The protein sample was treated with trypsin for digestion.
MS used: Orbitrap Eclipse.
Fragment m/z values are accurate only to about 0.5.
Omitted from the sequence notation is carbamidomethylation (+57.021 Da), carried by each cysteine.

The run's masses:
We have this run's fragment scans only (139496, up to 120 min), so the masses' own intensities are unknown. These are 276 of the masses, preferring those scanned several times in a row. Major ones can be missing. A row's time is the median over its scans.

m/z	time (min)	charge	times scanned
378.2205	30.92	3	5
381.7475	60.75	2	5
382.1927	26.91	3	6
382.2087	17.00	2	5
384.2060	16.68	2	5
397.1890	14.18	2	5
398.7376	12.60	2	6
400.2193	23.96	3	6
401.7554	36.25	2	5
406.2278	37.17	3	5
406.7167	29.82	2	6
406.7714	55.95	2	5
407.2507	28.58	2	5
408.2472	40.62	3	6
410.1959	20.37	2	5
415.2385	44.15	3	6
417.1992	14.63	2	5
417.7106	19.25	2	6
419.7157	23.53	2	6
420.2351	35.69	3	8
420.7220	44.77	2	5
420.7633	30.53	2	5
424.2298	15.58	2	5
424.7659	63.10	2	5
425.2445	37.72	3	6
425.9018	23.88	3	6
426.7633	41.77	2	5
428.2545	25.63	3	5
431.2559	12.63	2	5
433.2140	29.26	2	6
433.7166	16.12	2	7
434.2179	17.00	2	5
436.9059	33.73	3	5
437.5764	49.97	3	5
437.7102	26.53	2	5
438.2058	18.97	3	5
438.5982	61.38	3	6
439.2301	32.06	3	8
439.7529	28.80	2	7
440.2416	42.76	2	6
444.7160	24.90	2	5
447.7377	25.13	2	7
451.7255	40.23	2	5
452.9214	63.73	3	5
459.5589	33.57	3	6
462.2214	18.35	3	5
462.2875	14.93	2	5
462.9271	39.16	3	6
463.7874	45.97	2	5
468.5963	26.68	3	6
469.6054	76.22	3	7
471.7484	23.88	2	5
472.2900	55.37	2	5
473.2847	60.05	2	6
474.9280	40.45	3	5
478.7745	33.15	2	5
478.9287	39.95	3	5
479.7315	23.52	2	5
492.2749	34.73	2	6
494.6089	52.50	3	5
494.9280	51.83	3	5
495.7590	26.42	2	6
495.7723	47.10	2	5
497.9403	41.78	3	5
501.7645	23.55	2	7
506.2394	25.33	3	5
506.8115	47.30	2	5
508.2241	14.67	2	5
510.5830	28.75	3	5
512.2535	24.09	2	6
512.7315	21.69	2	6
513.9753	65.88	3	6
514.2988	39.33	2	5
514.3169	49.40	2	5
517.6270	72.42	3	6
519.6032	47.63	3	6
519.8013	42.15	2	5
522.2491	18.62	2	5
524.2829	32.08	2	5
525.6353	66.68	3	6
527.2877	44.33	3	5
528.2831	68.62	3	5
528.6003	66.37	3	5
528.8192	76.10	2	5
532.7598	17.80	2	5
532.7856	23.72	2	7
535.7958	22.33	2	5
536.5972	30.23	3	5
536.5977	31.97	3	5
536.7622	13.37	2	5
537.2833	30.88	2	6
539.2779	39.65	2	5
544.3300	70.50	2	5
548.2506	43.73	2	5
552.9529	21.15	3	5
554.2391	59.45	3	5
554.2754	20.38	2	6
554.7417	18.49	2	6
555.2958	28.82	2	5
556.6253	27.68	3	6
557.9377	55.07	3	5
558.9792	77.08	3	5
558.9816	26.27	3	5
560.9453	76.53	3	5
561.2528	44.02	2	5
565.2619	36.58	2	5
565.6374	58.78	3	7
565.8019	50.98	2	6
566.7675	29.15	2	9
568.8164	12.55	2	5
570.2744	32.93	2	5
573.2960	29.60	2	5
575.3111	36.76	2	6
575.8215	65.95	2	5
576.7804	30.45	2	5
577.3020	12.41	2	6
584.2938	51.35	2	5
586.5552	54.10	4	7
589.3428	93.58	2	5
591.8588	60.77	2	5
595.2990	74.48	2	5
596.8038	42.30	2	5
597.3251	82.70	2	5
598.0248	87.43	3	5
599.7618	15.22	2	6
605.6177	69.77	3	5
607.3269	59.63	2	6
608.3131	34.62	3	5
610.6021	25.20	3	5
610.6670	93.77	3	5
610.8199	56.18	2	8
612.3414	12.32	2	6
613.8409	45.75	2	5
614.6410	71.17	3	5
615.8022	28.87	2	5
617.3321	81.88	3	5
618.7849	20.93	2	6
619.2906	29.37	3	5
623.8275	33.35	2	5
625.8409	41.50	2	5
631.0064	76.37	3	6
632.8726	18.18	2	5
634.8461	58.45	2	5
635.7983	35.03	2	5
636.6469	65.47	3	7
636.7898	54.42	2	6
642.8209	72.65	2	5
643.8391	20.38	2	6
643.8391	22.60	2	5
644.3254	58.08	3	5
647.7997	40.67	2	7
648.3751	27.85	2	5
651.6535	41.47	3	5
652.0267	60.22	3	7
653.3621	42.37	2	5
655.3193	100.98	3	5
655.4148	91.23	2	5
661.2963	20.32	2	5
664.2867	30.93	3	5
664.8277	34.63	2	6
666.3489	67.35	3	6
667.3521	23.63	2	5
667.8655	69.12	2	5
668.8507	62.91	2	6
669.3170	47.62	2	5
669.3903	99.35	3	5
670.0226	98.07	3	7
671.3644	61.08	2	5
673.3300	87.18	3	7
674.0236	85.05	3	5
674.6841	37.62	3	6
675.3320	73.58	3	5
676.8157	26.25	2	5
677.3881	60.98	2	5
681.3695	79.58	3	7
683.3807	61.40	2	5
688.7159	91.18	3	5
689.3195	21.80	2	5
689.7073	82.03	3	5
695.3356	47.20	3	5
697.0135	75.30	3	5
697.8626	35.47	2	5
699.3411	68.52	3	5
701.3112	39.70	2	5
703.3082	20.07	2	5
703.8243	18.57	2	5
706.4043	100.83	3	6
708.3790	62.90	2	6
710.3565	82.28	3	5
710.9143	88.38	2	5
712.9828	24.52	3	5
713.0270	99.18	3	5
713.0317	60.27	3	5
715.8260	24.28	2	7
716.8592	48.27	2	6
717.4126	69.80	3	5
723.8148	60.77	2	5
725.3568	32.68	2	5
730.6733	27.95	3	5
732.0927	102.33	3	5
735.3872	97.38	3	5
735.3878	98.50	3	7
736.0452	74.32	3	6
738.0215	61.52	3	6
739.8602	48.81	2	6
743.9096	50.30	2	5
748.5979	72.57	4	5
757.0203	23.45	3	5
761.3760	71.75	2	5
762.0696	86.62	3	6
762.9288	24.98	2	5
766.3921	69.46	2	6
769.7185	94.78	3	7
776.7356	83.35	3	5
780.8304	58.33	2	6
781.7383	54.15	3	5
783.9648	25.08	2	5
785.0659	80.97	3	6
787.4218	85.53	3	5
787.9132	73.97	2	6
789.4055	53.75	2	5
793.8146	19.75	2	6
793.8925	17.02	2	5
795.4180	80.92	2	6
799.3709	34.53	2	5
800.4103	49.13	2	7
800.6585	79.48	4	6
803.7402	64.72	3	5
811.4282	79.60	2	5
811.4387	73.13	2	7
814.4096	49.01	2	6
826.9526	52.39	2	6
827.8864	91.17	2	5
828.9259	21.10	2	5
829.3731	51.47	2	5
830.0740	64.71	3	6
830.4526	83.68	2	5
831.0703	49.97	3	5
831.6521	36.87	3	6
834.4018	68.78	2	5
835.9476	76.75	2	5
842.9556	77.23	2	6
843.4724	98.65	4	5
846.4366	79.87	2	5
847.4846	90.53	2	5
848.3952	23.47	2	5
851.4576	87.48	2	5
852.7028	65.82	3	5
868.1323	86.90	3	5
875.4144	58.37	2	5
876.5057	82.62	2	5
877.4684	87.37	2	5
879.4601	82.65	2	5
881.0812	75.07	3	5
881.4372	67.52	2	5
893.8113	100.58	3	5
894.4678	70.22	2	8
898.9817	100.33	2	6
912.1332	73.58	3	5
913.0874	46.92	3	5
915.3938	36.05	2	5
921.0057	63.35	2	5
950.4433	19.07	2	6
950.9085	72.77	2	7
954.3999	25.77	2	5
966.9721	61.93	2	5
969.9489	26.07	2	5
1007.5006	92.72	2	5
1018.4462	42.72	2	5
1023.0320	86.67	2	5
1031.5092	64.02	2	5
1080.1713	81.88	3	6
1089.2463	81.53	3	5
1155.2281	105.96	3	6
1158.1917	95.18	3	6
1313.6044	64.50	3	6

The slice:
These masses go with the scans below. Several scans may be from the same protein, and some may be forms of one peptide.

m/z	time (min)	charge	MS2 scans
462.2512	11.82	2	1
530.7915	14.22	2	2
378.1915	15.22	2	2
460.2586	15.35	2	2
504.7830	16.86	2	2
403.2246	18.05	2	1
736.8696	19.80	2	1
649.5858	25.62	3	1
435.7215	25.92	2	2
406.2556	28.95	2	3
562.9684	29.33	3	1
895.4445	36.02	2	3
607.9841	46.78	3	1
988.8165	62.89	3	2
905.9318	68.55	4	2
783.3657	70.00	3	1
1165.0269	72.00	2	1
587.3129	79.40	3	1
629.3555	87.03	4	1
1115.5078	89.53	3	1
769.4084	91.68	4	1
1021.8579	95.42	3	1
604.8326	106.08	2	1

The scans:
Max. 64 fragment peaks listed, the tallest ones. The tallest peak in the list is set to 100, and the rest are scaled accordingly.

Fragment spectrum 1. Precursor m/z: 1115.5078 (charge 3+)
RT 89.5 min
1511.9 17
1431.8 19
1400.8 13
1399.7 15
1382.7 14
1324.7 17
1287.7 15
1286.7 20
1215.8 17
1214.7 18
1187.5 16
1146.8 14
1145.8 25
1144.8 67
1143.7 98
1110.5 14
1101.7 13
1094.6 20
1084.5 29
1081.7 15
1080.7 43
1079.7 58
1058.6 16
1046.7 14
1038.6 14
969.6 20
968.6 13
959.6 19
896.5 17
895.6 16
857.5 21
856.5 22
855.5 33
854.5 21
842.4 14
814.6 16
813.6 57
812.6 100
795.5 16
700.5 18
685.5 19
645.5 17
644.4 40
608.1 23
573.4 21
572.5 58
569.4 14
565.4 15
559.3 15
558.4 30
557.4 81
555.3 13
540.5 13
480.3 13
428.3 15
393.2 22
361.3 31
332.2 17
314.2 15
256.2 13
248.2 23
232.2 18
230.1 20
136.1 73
Likeliest peptide: NDYGTSGFSEEVLYYTSGCAPSM(ox)PASPVLTK
Confidence: confident
Peak assignments:
136.1 → Y immonium
230.1 → b(2)
248.2 → y(2)
361.3 → y(3)
393.2 → b(3)
480.3 → y(9)²⁺
540.5 → y(5)-NH3
557.4 → y(5)
558.4 → y(5) M+1
572.5 → y(11)²⁺
608.1 → y(12)²⁺
644.4 → y(6)
645.5 → y(6) M+1
700.5 → b(13)²⁺
795.5 → y(8)-NH3
812.6 → y(8)
813.6 → y(8) M+1
842.4 → b(8)
854.5 → b(15)-H2O²⁺
959.6 → y(9)
1046.7 → y(10)
1079.7 → y(20)²⁺
1101.7 → b(20)²⁺
1143.7 → y(11)
1144.8 → y(11) M+1
1187.5 → b(11)
1214.7 → y(12)
1215.8 → y(12) M+1
1286.7 → b(12)
1287.7 → b(12) M+1
1382.7 → b(13)-NH3
1399.7 → b(13)
1400.8 → b(13) M+1
1431.8 → y(14)

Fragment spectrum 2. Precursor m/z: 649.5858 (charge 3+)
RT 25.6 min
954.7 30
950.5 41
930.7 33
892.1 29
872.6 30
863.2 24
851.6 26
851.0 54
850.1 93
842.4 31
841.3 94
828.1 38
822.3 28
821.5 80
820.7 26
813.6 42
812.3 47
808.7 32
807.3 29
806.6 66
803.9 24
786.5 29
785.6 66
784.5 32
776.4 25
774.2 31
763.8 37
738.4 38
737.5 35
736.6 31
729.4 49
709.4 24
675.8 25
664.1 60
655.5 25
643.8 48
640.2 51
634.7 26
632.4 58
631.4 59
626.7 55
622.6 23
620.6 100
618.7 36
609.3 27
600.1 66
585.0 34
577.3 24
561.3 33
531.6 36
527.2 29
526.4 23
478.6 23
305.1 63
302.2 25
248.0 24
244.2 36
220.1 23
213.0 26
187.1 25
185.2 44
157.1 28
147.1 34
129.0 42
Likeliest peptide: M(ox)ASGSCQGCEEDEETLK
Confidence: probable
Peak assignments:
147.1 → y(1)
478.6 → b(9)²⁺
643.8 → precursor-H2O³⁺
729.4 → b(13)²⁺
738.4 → b(7)
821.5 → y(14)²⁺
863.2 → y(7)
892.1 → b(16)-H2O²⁺ or y(16)-NH3²⁺

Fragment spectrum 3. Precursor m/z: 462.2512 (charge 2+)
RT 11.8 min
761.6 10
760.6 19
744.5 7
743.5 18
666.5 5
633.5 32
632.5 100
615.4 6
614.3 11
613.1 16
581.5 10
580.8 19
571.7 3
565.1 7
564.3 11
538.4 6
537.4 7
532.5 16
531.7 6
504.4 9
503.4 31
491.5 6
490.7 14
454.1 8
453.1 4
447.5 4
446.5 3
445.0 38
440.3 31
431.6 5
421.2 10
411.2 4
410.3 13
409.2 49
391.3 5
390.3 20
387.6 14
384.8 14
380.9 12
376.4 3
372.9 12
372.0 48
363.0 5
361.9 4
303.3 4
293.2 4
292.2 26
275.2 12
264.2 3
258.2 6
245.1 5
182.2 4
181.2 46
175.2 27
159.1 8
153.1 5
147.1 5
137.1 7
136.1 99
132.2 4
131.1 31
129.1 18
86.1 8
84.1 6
Likeliest peptide: YQEISKR
Confidence: probable
Peak assignments:
86.1 → L/I immonium
175.2 → y(1)
264.2 → a(2)
275.2 → b(2)-NH3
292.2 → b(2)
303.3 → y(2)
380.9 → y(6)²⁺
390.3 → y(3)
391.3 → y(3) M+1
421.2 → b(3)
503.4 → y(4)
504.4 → y(4) M+1
632.5 → y(5)
633.5 → y(5) M+1
743.5 → y(6)-NH3
744.5 → y(6)-NH3 M+1
760.6 → y(6)
761.6 → y(6) M+1

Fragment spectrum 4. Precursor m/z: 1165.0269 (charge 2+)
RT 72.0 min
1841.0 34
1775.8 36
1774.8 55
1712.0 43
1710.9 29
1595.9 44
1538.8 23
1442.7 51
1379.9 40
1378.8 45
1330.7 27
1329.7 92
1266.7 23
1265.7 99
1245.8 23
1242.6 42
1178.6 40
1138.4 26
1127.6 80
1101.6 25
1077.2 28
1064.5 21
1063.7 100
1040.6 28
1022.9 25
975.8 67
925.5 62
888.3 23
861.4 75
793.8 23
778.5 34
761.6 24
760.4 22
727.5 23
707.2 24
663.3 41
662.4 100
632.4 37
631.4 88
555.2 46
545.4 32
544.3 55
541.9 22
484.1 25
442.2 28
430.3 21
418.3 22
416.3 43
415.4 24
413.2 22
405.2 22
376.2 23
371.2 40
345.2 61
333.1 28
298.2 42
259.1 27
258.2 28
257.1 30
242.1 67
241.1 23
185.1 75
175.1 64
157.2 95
Likeliest peptide: AILQEN(deam)GCLSDSDM(ox)FSQAGLR
Confidence: probable
Peak assignments:
157.2 → a(2)
175.1 → y(1)
185.1 → b(2)
298.2 → b(3)
345.2 → y(3)
416.3 → y(4)
544.3 → y(5)
555.2 → b(5)
631.4 → y(6)
632.4 → y(6) M+1
727.5 → b(7)
760.4 → y(7)-H2O
778.5 → y(7)
888.3 → y(16)²⁺
925.5 → y(8)
1040.6 → y(9)
1127.6 → y(10)
1242.6 → y(11)
1329.7 → y(12)
1330.7 → y(12) M+1
1442.7 → y(13)
1774.8 → y(16)
1775.8 → y(16) M+1

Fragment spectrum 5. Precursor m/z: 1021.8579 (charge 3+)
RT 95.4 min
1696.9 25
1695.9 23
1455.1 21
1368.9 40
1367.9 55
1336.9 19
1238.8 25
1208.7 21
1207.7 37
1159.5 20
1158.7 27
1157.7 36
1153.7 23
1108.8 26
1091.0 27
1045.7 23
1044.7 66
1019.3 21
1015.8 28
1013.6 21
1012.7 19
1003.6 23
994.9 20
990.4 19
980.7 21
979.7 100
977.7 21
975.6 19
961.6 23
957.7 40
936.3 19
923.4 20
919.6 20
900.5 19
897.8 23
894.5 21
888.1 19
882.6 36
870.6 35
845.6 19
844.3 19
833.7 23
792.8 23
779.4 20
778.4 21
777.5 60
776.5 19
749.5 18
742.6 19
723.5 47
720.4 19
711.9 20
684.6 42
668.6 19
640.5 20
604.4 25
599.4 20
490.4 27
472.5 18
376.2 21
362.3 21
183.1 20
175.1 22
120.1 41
Likeliest peptide: RTPGAFFPSFVQSASDPILSSFPLHSGGR via the M+1 peak
Confidence: probable
Source protein: Kinesin motor domain-containing protein (TGRH88_010760, A0A7J6KAC7)
Peak assignments:
120.1 → F immonium
175.1 → y(1)
362.3 → y(7)²⁺
376.2 → y(4)
604.4 → b(11)²⁺
668.6 → b(12)²⁺
684.6 → y(13)²⁺
723.5 → y(7)
776.5 → y(15)-H2O²⁺
777.5 → b(7)
778.4 → b(7) M+1
870.6 → y(8)
888.1 → b(17)-H2O²⁺
957.7 → y(9)
961.6 → b(9)
1015.8 → precursor-H2O³⁺
1044.7 → y(10)
1045.7 → y(10) M+1
1108.8 → b(10)
1157.7 → y(11)
1158.7 → y(11) M+1
1207.7 → b(11)
1208.7 → b(11) M+1
1367.9 → y(13)
1368.9 → y(13) M+1
1695.9 → b(16)
1696.9 → b(16) M+1

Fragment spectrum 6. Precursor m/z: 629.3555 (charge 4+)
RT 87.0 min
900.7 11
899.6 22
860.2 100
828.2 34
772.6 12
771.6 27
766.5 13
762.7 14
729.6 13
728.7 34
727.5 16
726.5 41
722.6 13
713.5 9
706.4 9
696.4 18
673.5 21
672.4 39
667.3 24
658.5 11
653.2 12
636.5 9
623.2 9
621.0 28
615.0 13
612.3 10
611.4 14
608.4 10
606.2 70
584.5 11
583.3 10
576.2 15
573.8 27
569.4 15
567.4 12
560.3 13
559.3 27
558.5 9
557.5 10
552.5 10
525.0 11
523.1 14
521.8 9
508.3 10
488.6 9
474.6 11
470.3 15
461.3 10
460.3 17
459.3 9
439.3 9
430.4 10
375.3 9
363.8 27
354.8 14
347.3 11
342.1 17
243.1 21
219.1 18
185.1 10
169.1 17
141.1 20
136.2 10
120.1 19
Likeliest peptide: unknown

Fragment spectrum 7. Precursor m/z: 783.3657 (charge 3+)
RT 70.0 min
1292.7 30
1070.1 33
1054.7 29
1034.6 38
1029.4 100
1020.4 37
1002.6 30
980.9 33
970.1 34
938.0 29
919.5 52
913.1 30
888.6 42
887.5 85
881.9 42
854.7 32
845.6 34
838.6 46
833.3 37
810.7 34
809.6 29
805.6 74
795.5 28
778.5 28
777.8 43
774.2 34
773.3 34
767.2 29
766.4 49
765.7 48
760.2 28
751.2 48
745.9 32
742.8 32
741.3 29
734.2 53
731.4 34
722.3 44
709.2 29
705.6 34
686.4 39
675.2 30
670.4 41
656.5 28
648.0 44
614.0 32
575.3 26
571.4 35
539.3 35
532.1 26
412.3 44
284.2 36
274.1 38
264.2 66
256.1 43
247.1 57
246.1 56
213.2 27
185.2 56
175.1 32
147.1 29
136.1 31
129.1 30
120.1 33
Likeliest peptide: QYPWGVVQVENENHCDFVK
Confidence: possible
Peak assignments:
120.1 → F immonium
129.1 → y(1)-H2O
136.1 → Y immonium
147.1 → y(1)
246.1 → y(2)
264.2 → a(2)
575.3 → b(4)
731.4 → b(6)
760.2 → y(12)²⁺
777.8 → precursor-H2O³⁺
805.6 → y(6)
809.6 → y(13)²⁺
887.5 → y(15)²⁺
919.5 → y(7)
980.9 → y(16)²⁺
1029.4 → y(17)²⁺

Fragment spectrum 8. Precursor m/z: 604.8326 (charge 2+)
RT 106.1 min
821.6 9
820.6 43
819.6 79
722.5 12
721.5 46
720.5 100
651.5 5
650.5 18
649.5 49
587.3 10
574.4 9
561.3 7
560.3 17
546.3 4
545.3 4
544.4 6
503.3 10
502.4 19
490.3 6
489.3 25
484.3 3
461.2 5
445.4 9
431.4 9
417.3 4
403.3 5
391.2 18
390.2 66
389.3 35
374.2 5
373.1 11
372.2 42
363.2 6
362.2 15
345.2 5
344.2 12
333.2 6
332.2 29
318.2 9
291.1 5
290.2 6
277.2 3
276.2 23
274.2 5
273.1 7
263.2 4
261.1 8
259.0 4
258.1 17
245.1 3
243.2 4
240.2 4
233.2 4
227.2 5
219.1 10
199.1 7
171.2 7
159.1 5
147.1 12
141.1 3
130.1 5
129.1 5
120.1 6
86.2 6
Likeliest peptide: LFEVALPEYK
Confidence: possible
Alternatives: LFEVALPYEK, unlikely
The peaks leave doubt about the order of one residue pair.
Peak assignments under the best match:
120.1 → F immonium
129.1 → y(1)-H2O
147.1 → y(1)
233.2 → a(2)
243.2 → b(2)-H2O
261.1 → b(2)
362.2 → a(3)
372.2 → b(3)-H2O
373.1 → b(3)-H2O M+1
390.2 → b(3)
391.2 → b(3) M+1
461.2 → a(4)
489.3 → b(4)
490.3 → b(4) M+1
560.3 → b(5)
561.3 → b(5) M+1
649.5 → y(5)
650.5 → y(5) M+1
720.5 → y(6)
721.5 → y(6) M+1
819.6 → y(7)
820.6 → y(7) M+1

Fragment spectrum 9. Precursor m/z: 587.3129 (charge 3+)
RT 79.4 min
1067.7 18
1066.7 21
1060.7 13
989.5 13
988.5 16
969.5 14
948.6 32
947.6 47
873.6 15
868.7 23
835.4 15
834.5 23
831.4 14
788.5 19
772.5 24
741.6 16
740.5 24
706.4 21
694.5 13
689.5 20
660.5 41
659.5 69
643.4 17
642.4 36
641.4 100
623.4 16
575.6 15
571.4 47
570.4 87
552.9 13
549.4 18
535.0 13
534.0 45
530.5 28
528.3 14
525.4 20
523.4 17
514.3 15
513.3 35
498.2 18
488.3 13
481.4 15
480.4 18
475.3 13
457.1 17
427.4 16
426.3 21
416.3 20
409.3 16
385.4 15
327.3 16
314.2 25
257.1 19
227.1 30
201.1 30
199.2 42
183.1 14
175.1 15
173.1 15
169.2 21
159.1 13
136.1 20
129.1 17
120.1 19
Likeliest peptide: VTKEQWDTIEELIR
Confidence: probable
Peak assignments:
159.1 → W immonium
175.1 → y(1)
183.1 → b(2)-H2O
201.1 → b(2)
530.5 → y(4)
659.5 → y(5)
772.5 → y(6) or b(6)
873.6 → y(7)
988.5 → b(8) or y(8)

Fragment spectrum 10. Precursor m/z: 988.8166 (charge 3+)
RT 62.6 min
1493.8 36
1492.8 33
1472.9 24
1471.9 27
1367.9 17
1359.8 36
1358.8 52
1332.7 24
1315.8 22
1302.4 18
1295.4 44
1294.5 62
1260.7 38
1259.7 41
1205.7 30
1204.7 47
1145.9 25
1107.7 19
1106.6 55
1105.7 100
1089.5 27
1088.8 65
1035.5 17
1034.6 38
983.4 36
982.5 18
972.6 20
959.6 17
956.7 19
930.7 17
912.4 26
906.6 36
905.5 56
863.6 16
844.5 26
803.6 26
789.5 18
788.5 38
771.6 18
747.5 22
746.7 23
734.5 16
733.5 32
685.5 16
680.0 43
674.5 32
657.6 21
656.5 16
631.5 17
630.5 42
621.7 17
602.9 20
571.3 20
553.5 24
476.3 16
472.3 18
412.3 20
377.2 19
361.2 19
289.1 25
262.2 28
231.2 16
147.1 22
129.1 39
Likeliest peptide: KTFPTVNPSTGEVICQVAEGDKEDVDK via the M+1 peak
Confidence: probable
Peak assignments:
129.1 → y(1)-H2O
147.1 → y(1)
262.2 → y(2)
361.2 → y(3)
377.2 → b(3)
476.3 → y(4)
553.5 → y(10)²⁺
602.9 → y(11)²⁺
630.5 → b(12)²⁺
656.5 → b(6)-H2O
674.5 → b(6)
680.0 → b(13)²⁺
733.5 → y(6)
734.5 → y(6) M+1
771.6 → b(7)-NH3
788.5 → b(7)
789.5 → b(7) M+1
803.6 → y(14)²⁺
905.5 → y(8)
906.6 → y(8) M+1
912.4 → y(25)³⁺
956.7 → b(18)-H2O²⁺
972.6 → b(9)
982.5 → precursor-H2O³⁺
1034.6 → y(9)
1035.5 → y(9) M+1
1088.8 → y(20)²⁺
1105.7 → y(10)
1106.6 → y(10) M+1
1145.9 → y(21)²⁺
1204.7 → y(11)
1205.7 → y(11) M+1
1259.7 → b(12)
1260.7 → b(12) M+1
1294.5 → y(24)²⁺
1302.4 → b(24)²⁺
1315.8 → y(12)-NH3
1332.7 → y(12)
1358.8 → b(13)
1359.8 → b(13) M+1
1367.9 → y(25)²⁺
1471.9 → b(14)
1472.9 → b(14) M+1
1492.8 → y(13)
1493.8 → y(13) M+1

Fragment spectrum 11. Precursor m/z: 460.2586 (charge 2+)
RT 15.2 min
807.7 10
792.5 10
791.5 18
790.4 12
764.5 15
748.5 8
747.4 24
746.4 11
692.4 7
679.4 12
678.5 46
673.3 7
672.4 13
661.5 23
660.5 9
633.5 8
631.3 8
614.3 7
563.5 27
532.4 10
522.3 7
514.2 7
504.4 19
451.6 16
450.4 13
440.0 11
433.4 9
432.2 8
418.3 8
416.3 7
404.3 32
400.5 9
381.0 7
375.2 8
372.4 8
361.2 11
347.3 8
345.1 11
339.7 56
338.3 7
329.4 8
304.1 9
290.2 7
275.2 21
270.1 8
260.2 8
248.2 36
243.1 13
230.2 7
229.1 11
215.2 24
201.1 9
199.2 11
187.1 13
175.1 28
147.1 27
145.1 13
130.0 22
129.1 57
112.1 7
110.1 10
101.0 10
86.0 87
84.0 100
Likeliest peptide: KVTSEDLK
Confidence: probable
Peak assignments:
86.0 → L/I immonium
129.1 → y(1)-H2O
147.1 → y(1)
260.2 → y(2)
329.4 → b(3)
375.2 → y(3)
416.3 → b(4)
451.6 → precursor-H2O²⁺
504.4 → y(4)
660.5 → b(6)
692.4 → y(6)
791.5 → y(7)
792.5 → y(7) M+1

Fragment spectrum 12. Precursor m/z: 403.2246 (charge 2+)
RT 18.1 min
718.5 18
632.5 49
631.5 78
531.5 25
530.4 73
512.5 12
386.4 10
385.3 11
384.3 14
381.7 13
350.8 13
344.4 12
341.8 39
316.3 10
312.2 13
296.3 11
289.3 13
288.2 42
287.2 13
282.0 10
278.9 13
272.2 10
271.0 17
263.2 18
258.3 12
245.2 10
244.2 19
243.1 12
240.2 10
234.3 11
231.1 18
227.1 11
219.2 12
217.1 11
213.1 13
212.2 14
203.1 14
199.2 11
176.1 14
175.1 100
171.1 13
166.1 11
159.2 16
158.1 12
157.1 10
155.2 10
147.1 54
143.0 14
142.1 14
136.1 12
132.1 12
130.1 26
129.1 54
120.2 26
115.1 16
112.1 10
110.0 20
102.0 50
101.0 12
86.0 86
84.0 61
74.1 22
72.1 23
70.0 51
Likeliest peptide: SSTELLR
Confidence: probable
Peak assignments:
86.0 → L/I immonium
147.1 → a(2)
175.1 → b(2) or y(1)
288.2 → y(2)
384.3 → y(3)-NH3
530.4 → y(4)
531.5 → y(4) M+1
631.5 → y(5)
718.5 → y(6)

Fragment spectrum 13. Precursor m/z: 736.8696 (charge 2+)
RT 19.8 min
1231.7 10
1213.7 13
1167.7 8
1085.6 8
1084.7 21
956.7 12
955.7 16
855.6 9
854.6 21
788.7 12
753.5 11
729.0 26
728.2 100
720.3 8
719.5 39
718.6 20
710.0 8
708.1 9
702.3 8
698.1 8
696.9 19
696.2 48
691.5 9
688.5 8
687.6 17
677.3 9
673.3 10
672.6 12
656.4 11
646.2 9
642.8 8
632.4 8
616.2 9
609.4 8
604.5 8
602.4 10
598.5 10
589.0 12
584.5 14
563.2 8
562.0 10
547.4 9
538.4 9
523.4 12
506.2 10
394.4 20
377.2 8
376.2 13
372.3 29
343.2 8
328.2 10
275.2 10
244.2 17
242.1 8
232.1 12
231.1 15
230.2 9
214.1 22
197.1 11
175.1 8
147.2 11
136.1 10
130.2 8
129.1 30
Likeliest peptide: QLM(ox)ETTTEFTKK
Confidence: confident
Peak assignments:
129.1 → y(1)-H2O
147.2 → y(1)
214.1 → a(2)
242.1 → b(2)
275.2 → y(2)
372.3 → b(3)-NH3
376.2 → y(3)
523.4 → y(4)
602.4 → b(5)-NH3
702.3 → b(6)-H2O
728.2 → precursor-H2O²⁺
753.5 → y(6)
854.6 → y(7)
855.6 → y(7) M+1
955.7 → y(8)
1084.7 → y(9)
1085.6 → y(9) M+1
1213.7 → y(10)-H2O
1231.7 → y(10)

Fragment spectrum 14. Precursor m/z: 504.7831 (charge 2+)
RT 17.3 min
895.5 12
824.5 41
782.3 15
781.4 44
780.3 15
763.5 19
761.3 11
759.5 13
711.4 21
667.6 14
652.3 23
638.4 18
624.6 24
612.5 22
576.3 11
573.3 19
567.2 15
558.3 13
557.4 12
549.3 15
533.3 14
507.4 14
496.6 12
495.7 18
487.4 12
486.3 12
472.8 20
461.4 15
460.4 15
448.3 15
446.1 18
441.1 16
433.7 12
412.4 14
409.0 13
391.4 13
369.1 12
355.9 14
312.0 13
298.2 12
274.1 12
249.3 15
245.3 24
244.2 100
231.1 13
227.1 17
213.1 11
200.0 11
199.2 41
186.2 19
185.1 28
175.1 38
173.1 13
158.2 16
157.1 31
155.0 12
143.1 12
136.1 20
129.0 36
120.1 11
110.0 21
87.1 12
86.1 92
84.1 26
Likeliest peptide: IALVDQHGR
Confidence: probable
Peak assignments:
110.0 → H immonium
157.1 → a(2)
175.1 → y(1)
185.1 → b(2)
249.3 → y(4)²⁺
298.2 → b(3)
448.3 → y(8)²⁺
495.7 → precursor-H2O²⁺
711.4 → y(6)
759.5 → b(7)-H2O
824.5 → y(7)
895.5 → y(8)

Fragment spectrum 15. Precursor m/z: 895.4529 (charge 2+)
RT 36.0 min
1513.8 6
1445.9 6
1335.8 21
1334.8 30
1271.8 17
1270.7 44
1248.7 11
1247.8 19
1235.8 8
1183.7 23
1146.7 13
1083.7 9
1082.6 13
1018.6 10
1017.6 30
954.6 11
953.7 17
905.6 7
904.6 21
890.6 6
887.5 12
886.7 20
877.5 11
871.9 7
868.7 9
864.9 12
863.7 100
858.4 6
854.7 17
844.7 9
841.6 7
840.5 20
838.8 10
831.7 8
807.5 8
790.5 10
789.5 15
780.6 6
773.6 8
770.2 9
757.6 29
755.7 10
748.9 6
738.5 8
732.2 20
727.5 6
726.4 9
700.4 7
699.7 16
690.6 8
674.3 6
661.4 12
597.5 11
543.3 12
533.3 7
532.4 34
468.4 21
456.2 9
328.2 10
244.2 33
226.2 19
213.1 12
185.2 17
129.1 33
Likeliest peptide: LVDKSTELNEEPLM(ox)R
Confidence: confident
Peak assignments:
185.2 → a(2)
328.2 → b(3)
532.4 → y(4)
533.3 → y(4) M+1
543.3 → b(5)
661.4 → y(5)
732.2 → y(12)²⁺
773.6 → b(7)
780.6 → y(13)-H2O²⁺
789.5 → y(13)²⁺
790.5 → y(6)
904.6 → y(7)
905.6 → y(7) M+1
1017.6 → y(8)
1018.6 → y(8) M+1
1146.7 → y(9)
1247.8 → y(10)
1248.7 → y(10) M+1
1334.8 → y(11)
1335.8 → y(11) M+1
1445.9 → y(12)-NH3

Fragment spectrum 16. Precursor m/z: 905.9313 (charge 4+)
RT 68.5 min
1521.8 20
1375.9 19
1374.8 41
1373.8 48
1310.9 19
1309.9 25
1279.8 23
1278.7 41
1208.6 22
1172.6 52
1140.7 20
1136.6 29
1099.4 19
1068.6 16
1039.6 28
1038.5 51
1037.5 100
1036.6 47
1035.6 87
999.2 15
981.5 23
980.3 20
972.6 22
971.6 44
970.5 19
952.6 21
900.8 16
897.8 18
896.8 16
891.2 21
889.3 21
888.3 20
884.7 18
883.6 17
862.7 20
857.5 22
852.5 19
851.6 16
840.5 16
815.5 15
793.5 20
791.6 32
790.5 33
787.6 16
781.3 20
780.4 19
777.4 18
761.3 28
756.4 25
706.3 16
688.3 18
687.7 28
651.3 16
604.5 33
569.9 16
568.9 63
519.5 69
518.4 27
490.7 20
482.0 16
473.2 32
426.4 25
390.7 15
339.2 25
Likeliest peptide: HQQEQEAEGVAAPADPEM(ox)VTLPLQPSSTM(ox)GQVGR
Confidence: probable
Peak assignments:
390.7 → b(6)²⁺
426.4 → b(7)²⁺ or y(8)²⁺
518.4 → y(10)²⁺
519.5 → b(9)²⁺
568.9 → b(10)²⁺
604.5 → b(11)²⁺
651.3 → b(5)
687.7 → y(13)²⁺
688.3 → b(13)²⁺
780.4 → b(6)
851.6 → y(8)
1035.6 → y(10)
1036.6 → y(10) M+1
1037.5 → b(9)
1038.5 → b(9) M+1
1136.6 → b(10)
1278.7 → b(12)
1279.8 → b(12) M+1
1373.8 → y(13)
1374.8 → y(13) M+1

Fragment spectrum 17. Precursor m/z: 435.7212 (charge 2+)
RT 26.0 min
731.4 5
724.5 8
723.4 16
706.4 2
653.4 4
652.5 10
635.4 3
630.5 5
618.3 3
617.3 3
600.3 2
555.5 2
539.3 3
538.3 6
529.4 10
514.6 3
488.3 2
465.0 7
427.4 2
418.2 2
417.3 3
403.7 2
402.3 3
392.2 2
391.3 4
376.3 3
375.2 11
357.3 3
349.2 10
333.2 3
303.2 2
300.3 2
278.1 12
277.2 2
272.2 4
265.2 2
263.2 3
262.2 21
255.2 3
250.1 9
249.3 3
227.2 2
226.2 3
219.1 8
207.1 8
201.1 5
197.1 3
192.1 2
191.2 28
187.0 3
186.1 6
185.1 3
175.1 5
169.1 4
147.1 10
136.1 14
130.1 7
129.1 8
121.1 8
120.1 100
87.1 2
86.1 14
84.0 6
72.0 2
Likeliest peptide: FANYIDK
Confidence: probable
Peak assignments:
86.1 → L/I immonium
129.1 → y(1)-H2O
136.1 → Y immonium
147.1 → y(1)
191.2 → a(2)
201.1 → b(2)-H2O
219.1 → b(2)
262.2 → y(2)
333.2 → b(3)
357.3 → y(3)-H2O
375.2 → y(3)
376.3 → y(3) M+1
538.3 → y(4)
652.5 → y(5)
653.4 → y(5) M+1
723.4 → y(6)

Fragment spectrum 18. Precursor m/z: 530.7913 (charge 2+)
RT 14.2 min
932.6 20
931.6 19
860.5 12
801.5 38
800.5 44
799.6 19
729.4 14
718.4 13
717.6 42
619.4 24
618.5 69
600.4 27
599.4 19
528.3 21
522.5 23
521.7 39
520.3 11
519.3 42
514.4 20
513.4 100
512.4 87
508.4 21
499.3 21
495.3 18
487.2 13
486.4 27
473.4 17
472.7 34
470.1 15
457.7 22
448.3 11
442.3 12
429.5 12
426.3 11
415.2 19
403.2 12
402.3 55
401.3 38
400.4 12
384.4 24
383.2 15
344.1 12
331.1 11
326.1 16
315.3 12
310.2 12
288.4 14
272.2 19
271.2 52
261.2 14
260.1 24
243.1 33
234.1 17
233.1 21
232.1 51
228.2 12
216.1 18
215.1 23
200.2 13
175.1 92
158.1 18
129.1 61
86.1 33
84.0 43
Likeliest peptide: KNTAPSLSSR
Confidence: probable
Peak assignments:
86.1 → L/I immonium
158.1 → y(1)-NH3
175.1 → y(1)
215.1 → a(2)
243.1 → b(2)
331.1 → y(3)-H2O
344.1 → b(3)
415.2 → b(4)
495.3 → b(5)-NH3
512.4 → b(5)
521.7 → precursor-H2O²⁺
599.4 → b(6)
717.6 → y(7)
718.4 → y(7) M+1
799.6 → b(8)
932.6 → y(9)

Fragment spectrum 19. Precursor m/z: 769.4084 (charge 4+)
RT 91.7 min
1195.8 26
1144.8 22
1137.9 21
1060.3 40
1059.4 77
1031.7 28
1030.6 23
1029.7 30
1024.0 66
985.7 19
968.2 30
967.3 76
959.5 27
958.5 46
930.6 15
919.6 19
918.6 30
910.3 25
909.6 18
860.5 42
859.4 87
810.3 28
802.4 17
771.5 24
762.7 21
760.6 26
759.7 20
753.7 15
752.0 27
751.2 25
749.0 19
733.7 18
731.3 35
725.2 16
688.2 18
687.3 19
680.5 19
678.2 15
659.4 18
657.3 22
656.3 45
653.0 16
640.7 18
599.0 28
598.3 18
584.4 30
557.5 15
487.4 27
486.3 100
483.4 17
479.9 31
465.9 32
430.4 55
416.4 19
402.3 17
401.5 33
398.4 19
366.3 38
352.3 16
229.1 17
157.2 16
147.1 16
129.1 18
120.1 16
Likeliest peptide: VRGDVGM(ox)AGVAIDTVEDTKILFDGIPLEK
Confidence: confident
Peak assignments:
120.1 → F immonium
129.1 → y(1)-H2O or b(2)²⁺
147.1 → y(1)
157.2 → b(3)²⁺
366.3 → b(7)²⁺
430.4 → b(9)²⁺
479.9 → b(10)²⁺
486.3 → y(4)
487.4 → y(4) M+1
584.4 → b(6)
656.3 → y(6)
657.3 → y(6) M+1
731.3 → b(7)
771.5 → y(7)
802.4 → b(8)
859.4 → b(9) or y(15)²⁺
909.6 → y(16)²⁺
918.6 → y(8)
919.6 → y(8) M+1
958.5 → b(10)
959.5 → b(10) M+1
967.3 → y(17)²⁺
1024.0 → y(18)²⁺
1029.7 → b(11)
1030.6 → b(11) M+1
1031.7 → y(9)
1059.4 → y(19)²⁺
1144.8 → y(10)

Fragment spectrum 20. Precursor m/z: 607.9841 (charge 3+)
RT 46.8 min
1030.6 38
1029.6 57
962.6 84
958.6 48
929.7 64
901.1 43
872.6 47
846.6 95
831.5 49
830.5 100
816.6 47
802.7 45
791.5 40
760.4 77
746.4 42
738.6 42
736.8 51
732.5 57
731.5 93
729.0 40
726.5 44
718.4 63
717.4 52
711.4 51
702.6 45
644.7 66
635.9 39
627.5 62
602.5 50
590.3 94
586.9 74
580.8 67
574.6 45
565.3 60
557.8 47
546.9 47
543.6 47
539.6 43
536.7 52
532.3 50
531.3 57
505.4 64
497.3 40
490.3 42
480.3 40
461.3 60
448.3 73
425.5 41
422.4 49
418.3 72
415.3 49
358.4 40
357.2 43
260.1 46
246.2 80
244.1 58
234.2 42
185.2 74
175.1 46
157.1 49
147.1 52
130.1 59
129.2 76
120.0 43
Likeliest peptide: RKDLNSDM(ox)DSILASLK
Confidence: confident
Peak assignments:
129.2 → a(1) or y(1)-H2O
147.1 → y(1)
260.1 → y(2)
418.3 → y(4)
497.3 → y(9)²⁺
531.3 → y(5)
627.5 → b(5)
644.7 → y(6)
731.5 → y(7)
732.5 → y(7) M+1
738.6 → b(13)²⁺
846.6 → y(8)

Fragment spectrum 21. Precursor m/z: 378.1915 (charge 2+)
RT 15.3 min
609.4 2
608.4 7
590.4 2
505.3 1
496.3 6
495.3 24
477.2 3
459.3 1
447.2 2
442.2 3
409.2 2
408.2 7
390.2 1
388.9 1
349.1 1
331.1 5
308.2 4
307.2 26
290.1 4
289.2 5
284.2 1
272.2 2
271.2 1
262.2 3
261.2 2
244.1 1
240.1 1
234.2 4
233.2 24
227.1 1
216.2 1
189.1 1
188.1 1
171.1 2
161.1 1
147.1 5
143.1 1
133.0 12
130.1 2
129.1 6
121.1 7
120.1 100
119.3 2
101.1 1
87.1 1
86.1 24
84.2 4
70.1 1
Likeliest peptide: LM(ox)AYGGK
Confidence: unlikely
Alternatives: M(ox)LGSGFK, unlikely
Different peptides fit this precursor.
Peak assignments under the best match:
129.1 → y(1)-H2O
147.1 → y(1)
233.2 → a(2)
495.3 → y(5) or b(4)

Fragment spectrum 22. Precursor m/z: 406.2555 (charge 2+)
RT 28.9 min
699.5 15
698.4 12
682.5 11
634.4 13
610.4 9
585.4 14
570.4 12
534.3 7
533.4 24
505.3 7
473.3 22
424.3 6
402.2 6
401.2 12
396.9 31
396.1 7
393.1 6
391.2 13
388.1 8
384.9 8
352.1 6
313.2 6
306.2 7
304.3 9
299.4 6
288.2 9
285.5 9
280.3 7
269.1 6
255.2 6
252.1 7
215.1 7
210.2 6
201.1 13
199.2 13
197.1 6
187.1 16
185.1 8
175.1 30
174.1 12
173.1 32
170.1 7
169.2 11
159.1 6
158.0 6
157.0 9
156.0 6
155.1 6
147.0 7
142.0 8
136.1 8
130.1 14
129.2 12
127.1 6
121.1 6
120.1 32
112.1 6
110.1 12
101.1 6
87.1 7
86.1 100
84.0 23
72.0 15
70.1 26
Likeliest peptide: EPIALIR
Confidence: likely
Peak assignments:
70.1 → P immonium
86.1 → L/I immonium
157.0 → y(1)-H2O
175.1 → y(1)
199.2 → a(2)
288.2 → y(2)
393.1 → b(4)-H2O
396.9 → precursor-H2O²⁺
401.2 → y(3)
585.4 → y(5)
682.5 → y(6)

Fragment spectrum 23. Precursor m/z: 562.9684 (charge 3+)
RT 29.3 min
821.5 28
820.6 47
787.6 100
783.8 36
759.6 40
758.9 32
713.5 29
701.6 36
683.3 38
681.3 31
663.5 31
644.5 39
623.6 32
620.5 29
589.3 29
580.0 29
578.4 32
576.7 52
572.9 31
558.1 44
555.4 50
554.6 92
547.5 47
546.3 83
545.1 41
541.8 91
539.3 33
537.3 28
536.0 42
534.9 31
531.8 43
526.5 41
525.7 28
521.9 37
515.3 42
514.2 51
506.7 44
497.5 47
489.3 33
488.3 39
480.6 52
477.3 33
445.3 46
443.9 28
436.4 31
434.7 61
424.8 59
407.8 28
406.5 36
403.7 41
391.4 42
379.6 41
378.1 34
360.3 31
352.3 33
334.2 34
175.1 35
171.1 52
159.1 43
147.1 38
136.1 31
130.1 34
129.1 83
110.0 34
Likeliest peptide: LGDGVDKDEAKAEVLK
Confidence: likely
Peak assignments:
147.1 → y(1)
171.1 → b(2)
443.9 → b(13)³⁺
488.3 → y(4)
525.7 → y(15)³⁺
623.6 → y(11)²⁺
701.6 → y(13)²⁺
758.9 → y(14)²⁺
787.6 → y(15)²⁺

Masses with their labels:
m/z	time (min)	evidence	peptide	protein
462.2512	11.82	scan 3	YQEISKR	-
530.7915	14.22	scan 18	KNTAPSLSSR	-
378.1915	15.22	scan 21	LM(ox)AYGGK (only a guess)	-
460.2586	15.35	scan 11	KVTSEDLK	-
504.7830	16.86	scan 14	IALVDQHGR	-
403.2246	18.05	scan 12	SSTELLR	-
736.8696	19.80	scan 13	QLM(ox)ETTTEFTKK	-
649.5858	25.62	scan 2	M(ox)ASGSCQGCEEDEETLK	-
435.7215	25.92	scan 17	FANYIDK	-
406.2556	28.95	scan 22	EPIALIR (uncertain)	-
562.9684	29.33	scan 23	LGDGVDKDEAKAEVLK (uncertain)	-
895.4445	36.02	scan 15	LVDKSTELNEEPLM(ox)R	-
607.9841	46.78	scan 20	RKDLNSDM(ox)DSILASLK	-
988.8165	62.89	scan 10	KTFPTVNPSTGEVICQVAEGDKEDVDK via the M+1 peak	-
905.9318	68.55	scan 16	HQQEQEAEGVAAPADPEM(ox)VTLPLQPSSTM(ox)GQVGR	-
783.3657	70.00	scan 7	QYPWGVVQVENENHCDFVK (uncertain)	-
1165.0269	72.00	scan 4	AILQEN(deam)GCLSDSDM(ox)FSQAGLR	-
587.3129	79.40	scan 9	VTKEQWDTIEELIR	-
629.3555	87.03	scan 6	unknown	-
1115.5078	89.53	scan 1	NDYGTSGFSEEVLYYTSGCAPSM(ox)PASPVLTK	-
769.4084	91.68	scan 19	VRGDVGM(ox)AGVAIDTVEDTKILFDGIPLEK	-
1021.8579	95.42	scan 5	RTPGAFFPSFVQSASDPILSSFPLHSGGR via the M+1 peak	Kinesin motor domain-containing protein (A0A7J6KAC7)
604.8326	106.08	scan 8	LFEVALPEYK (uncertain)	-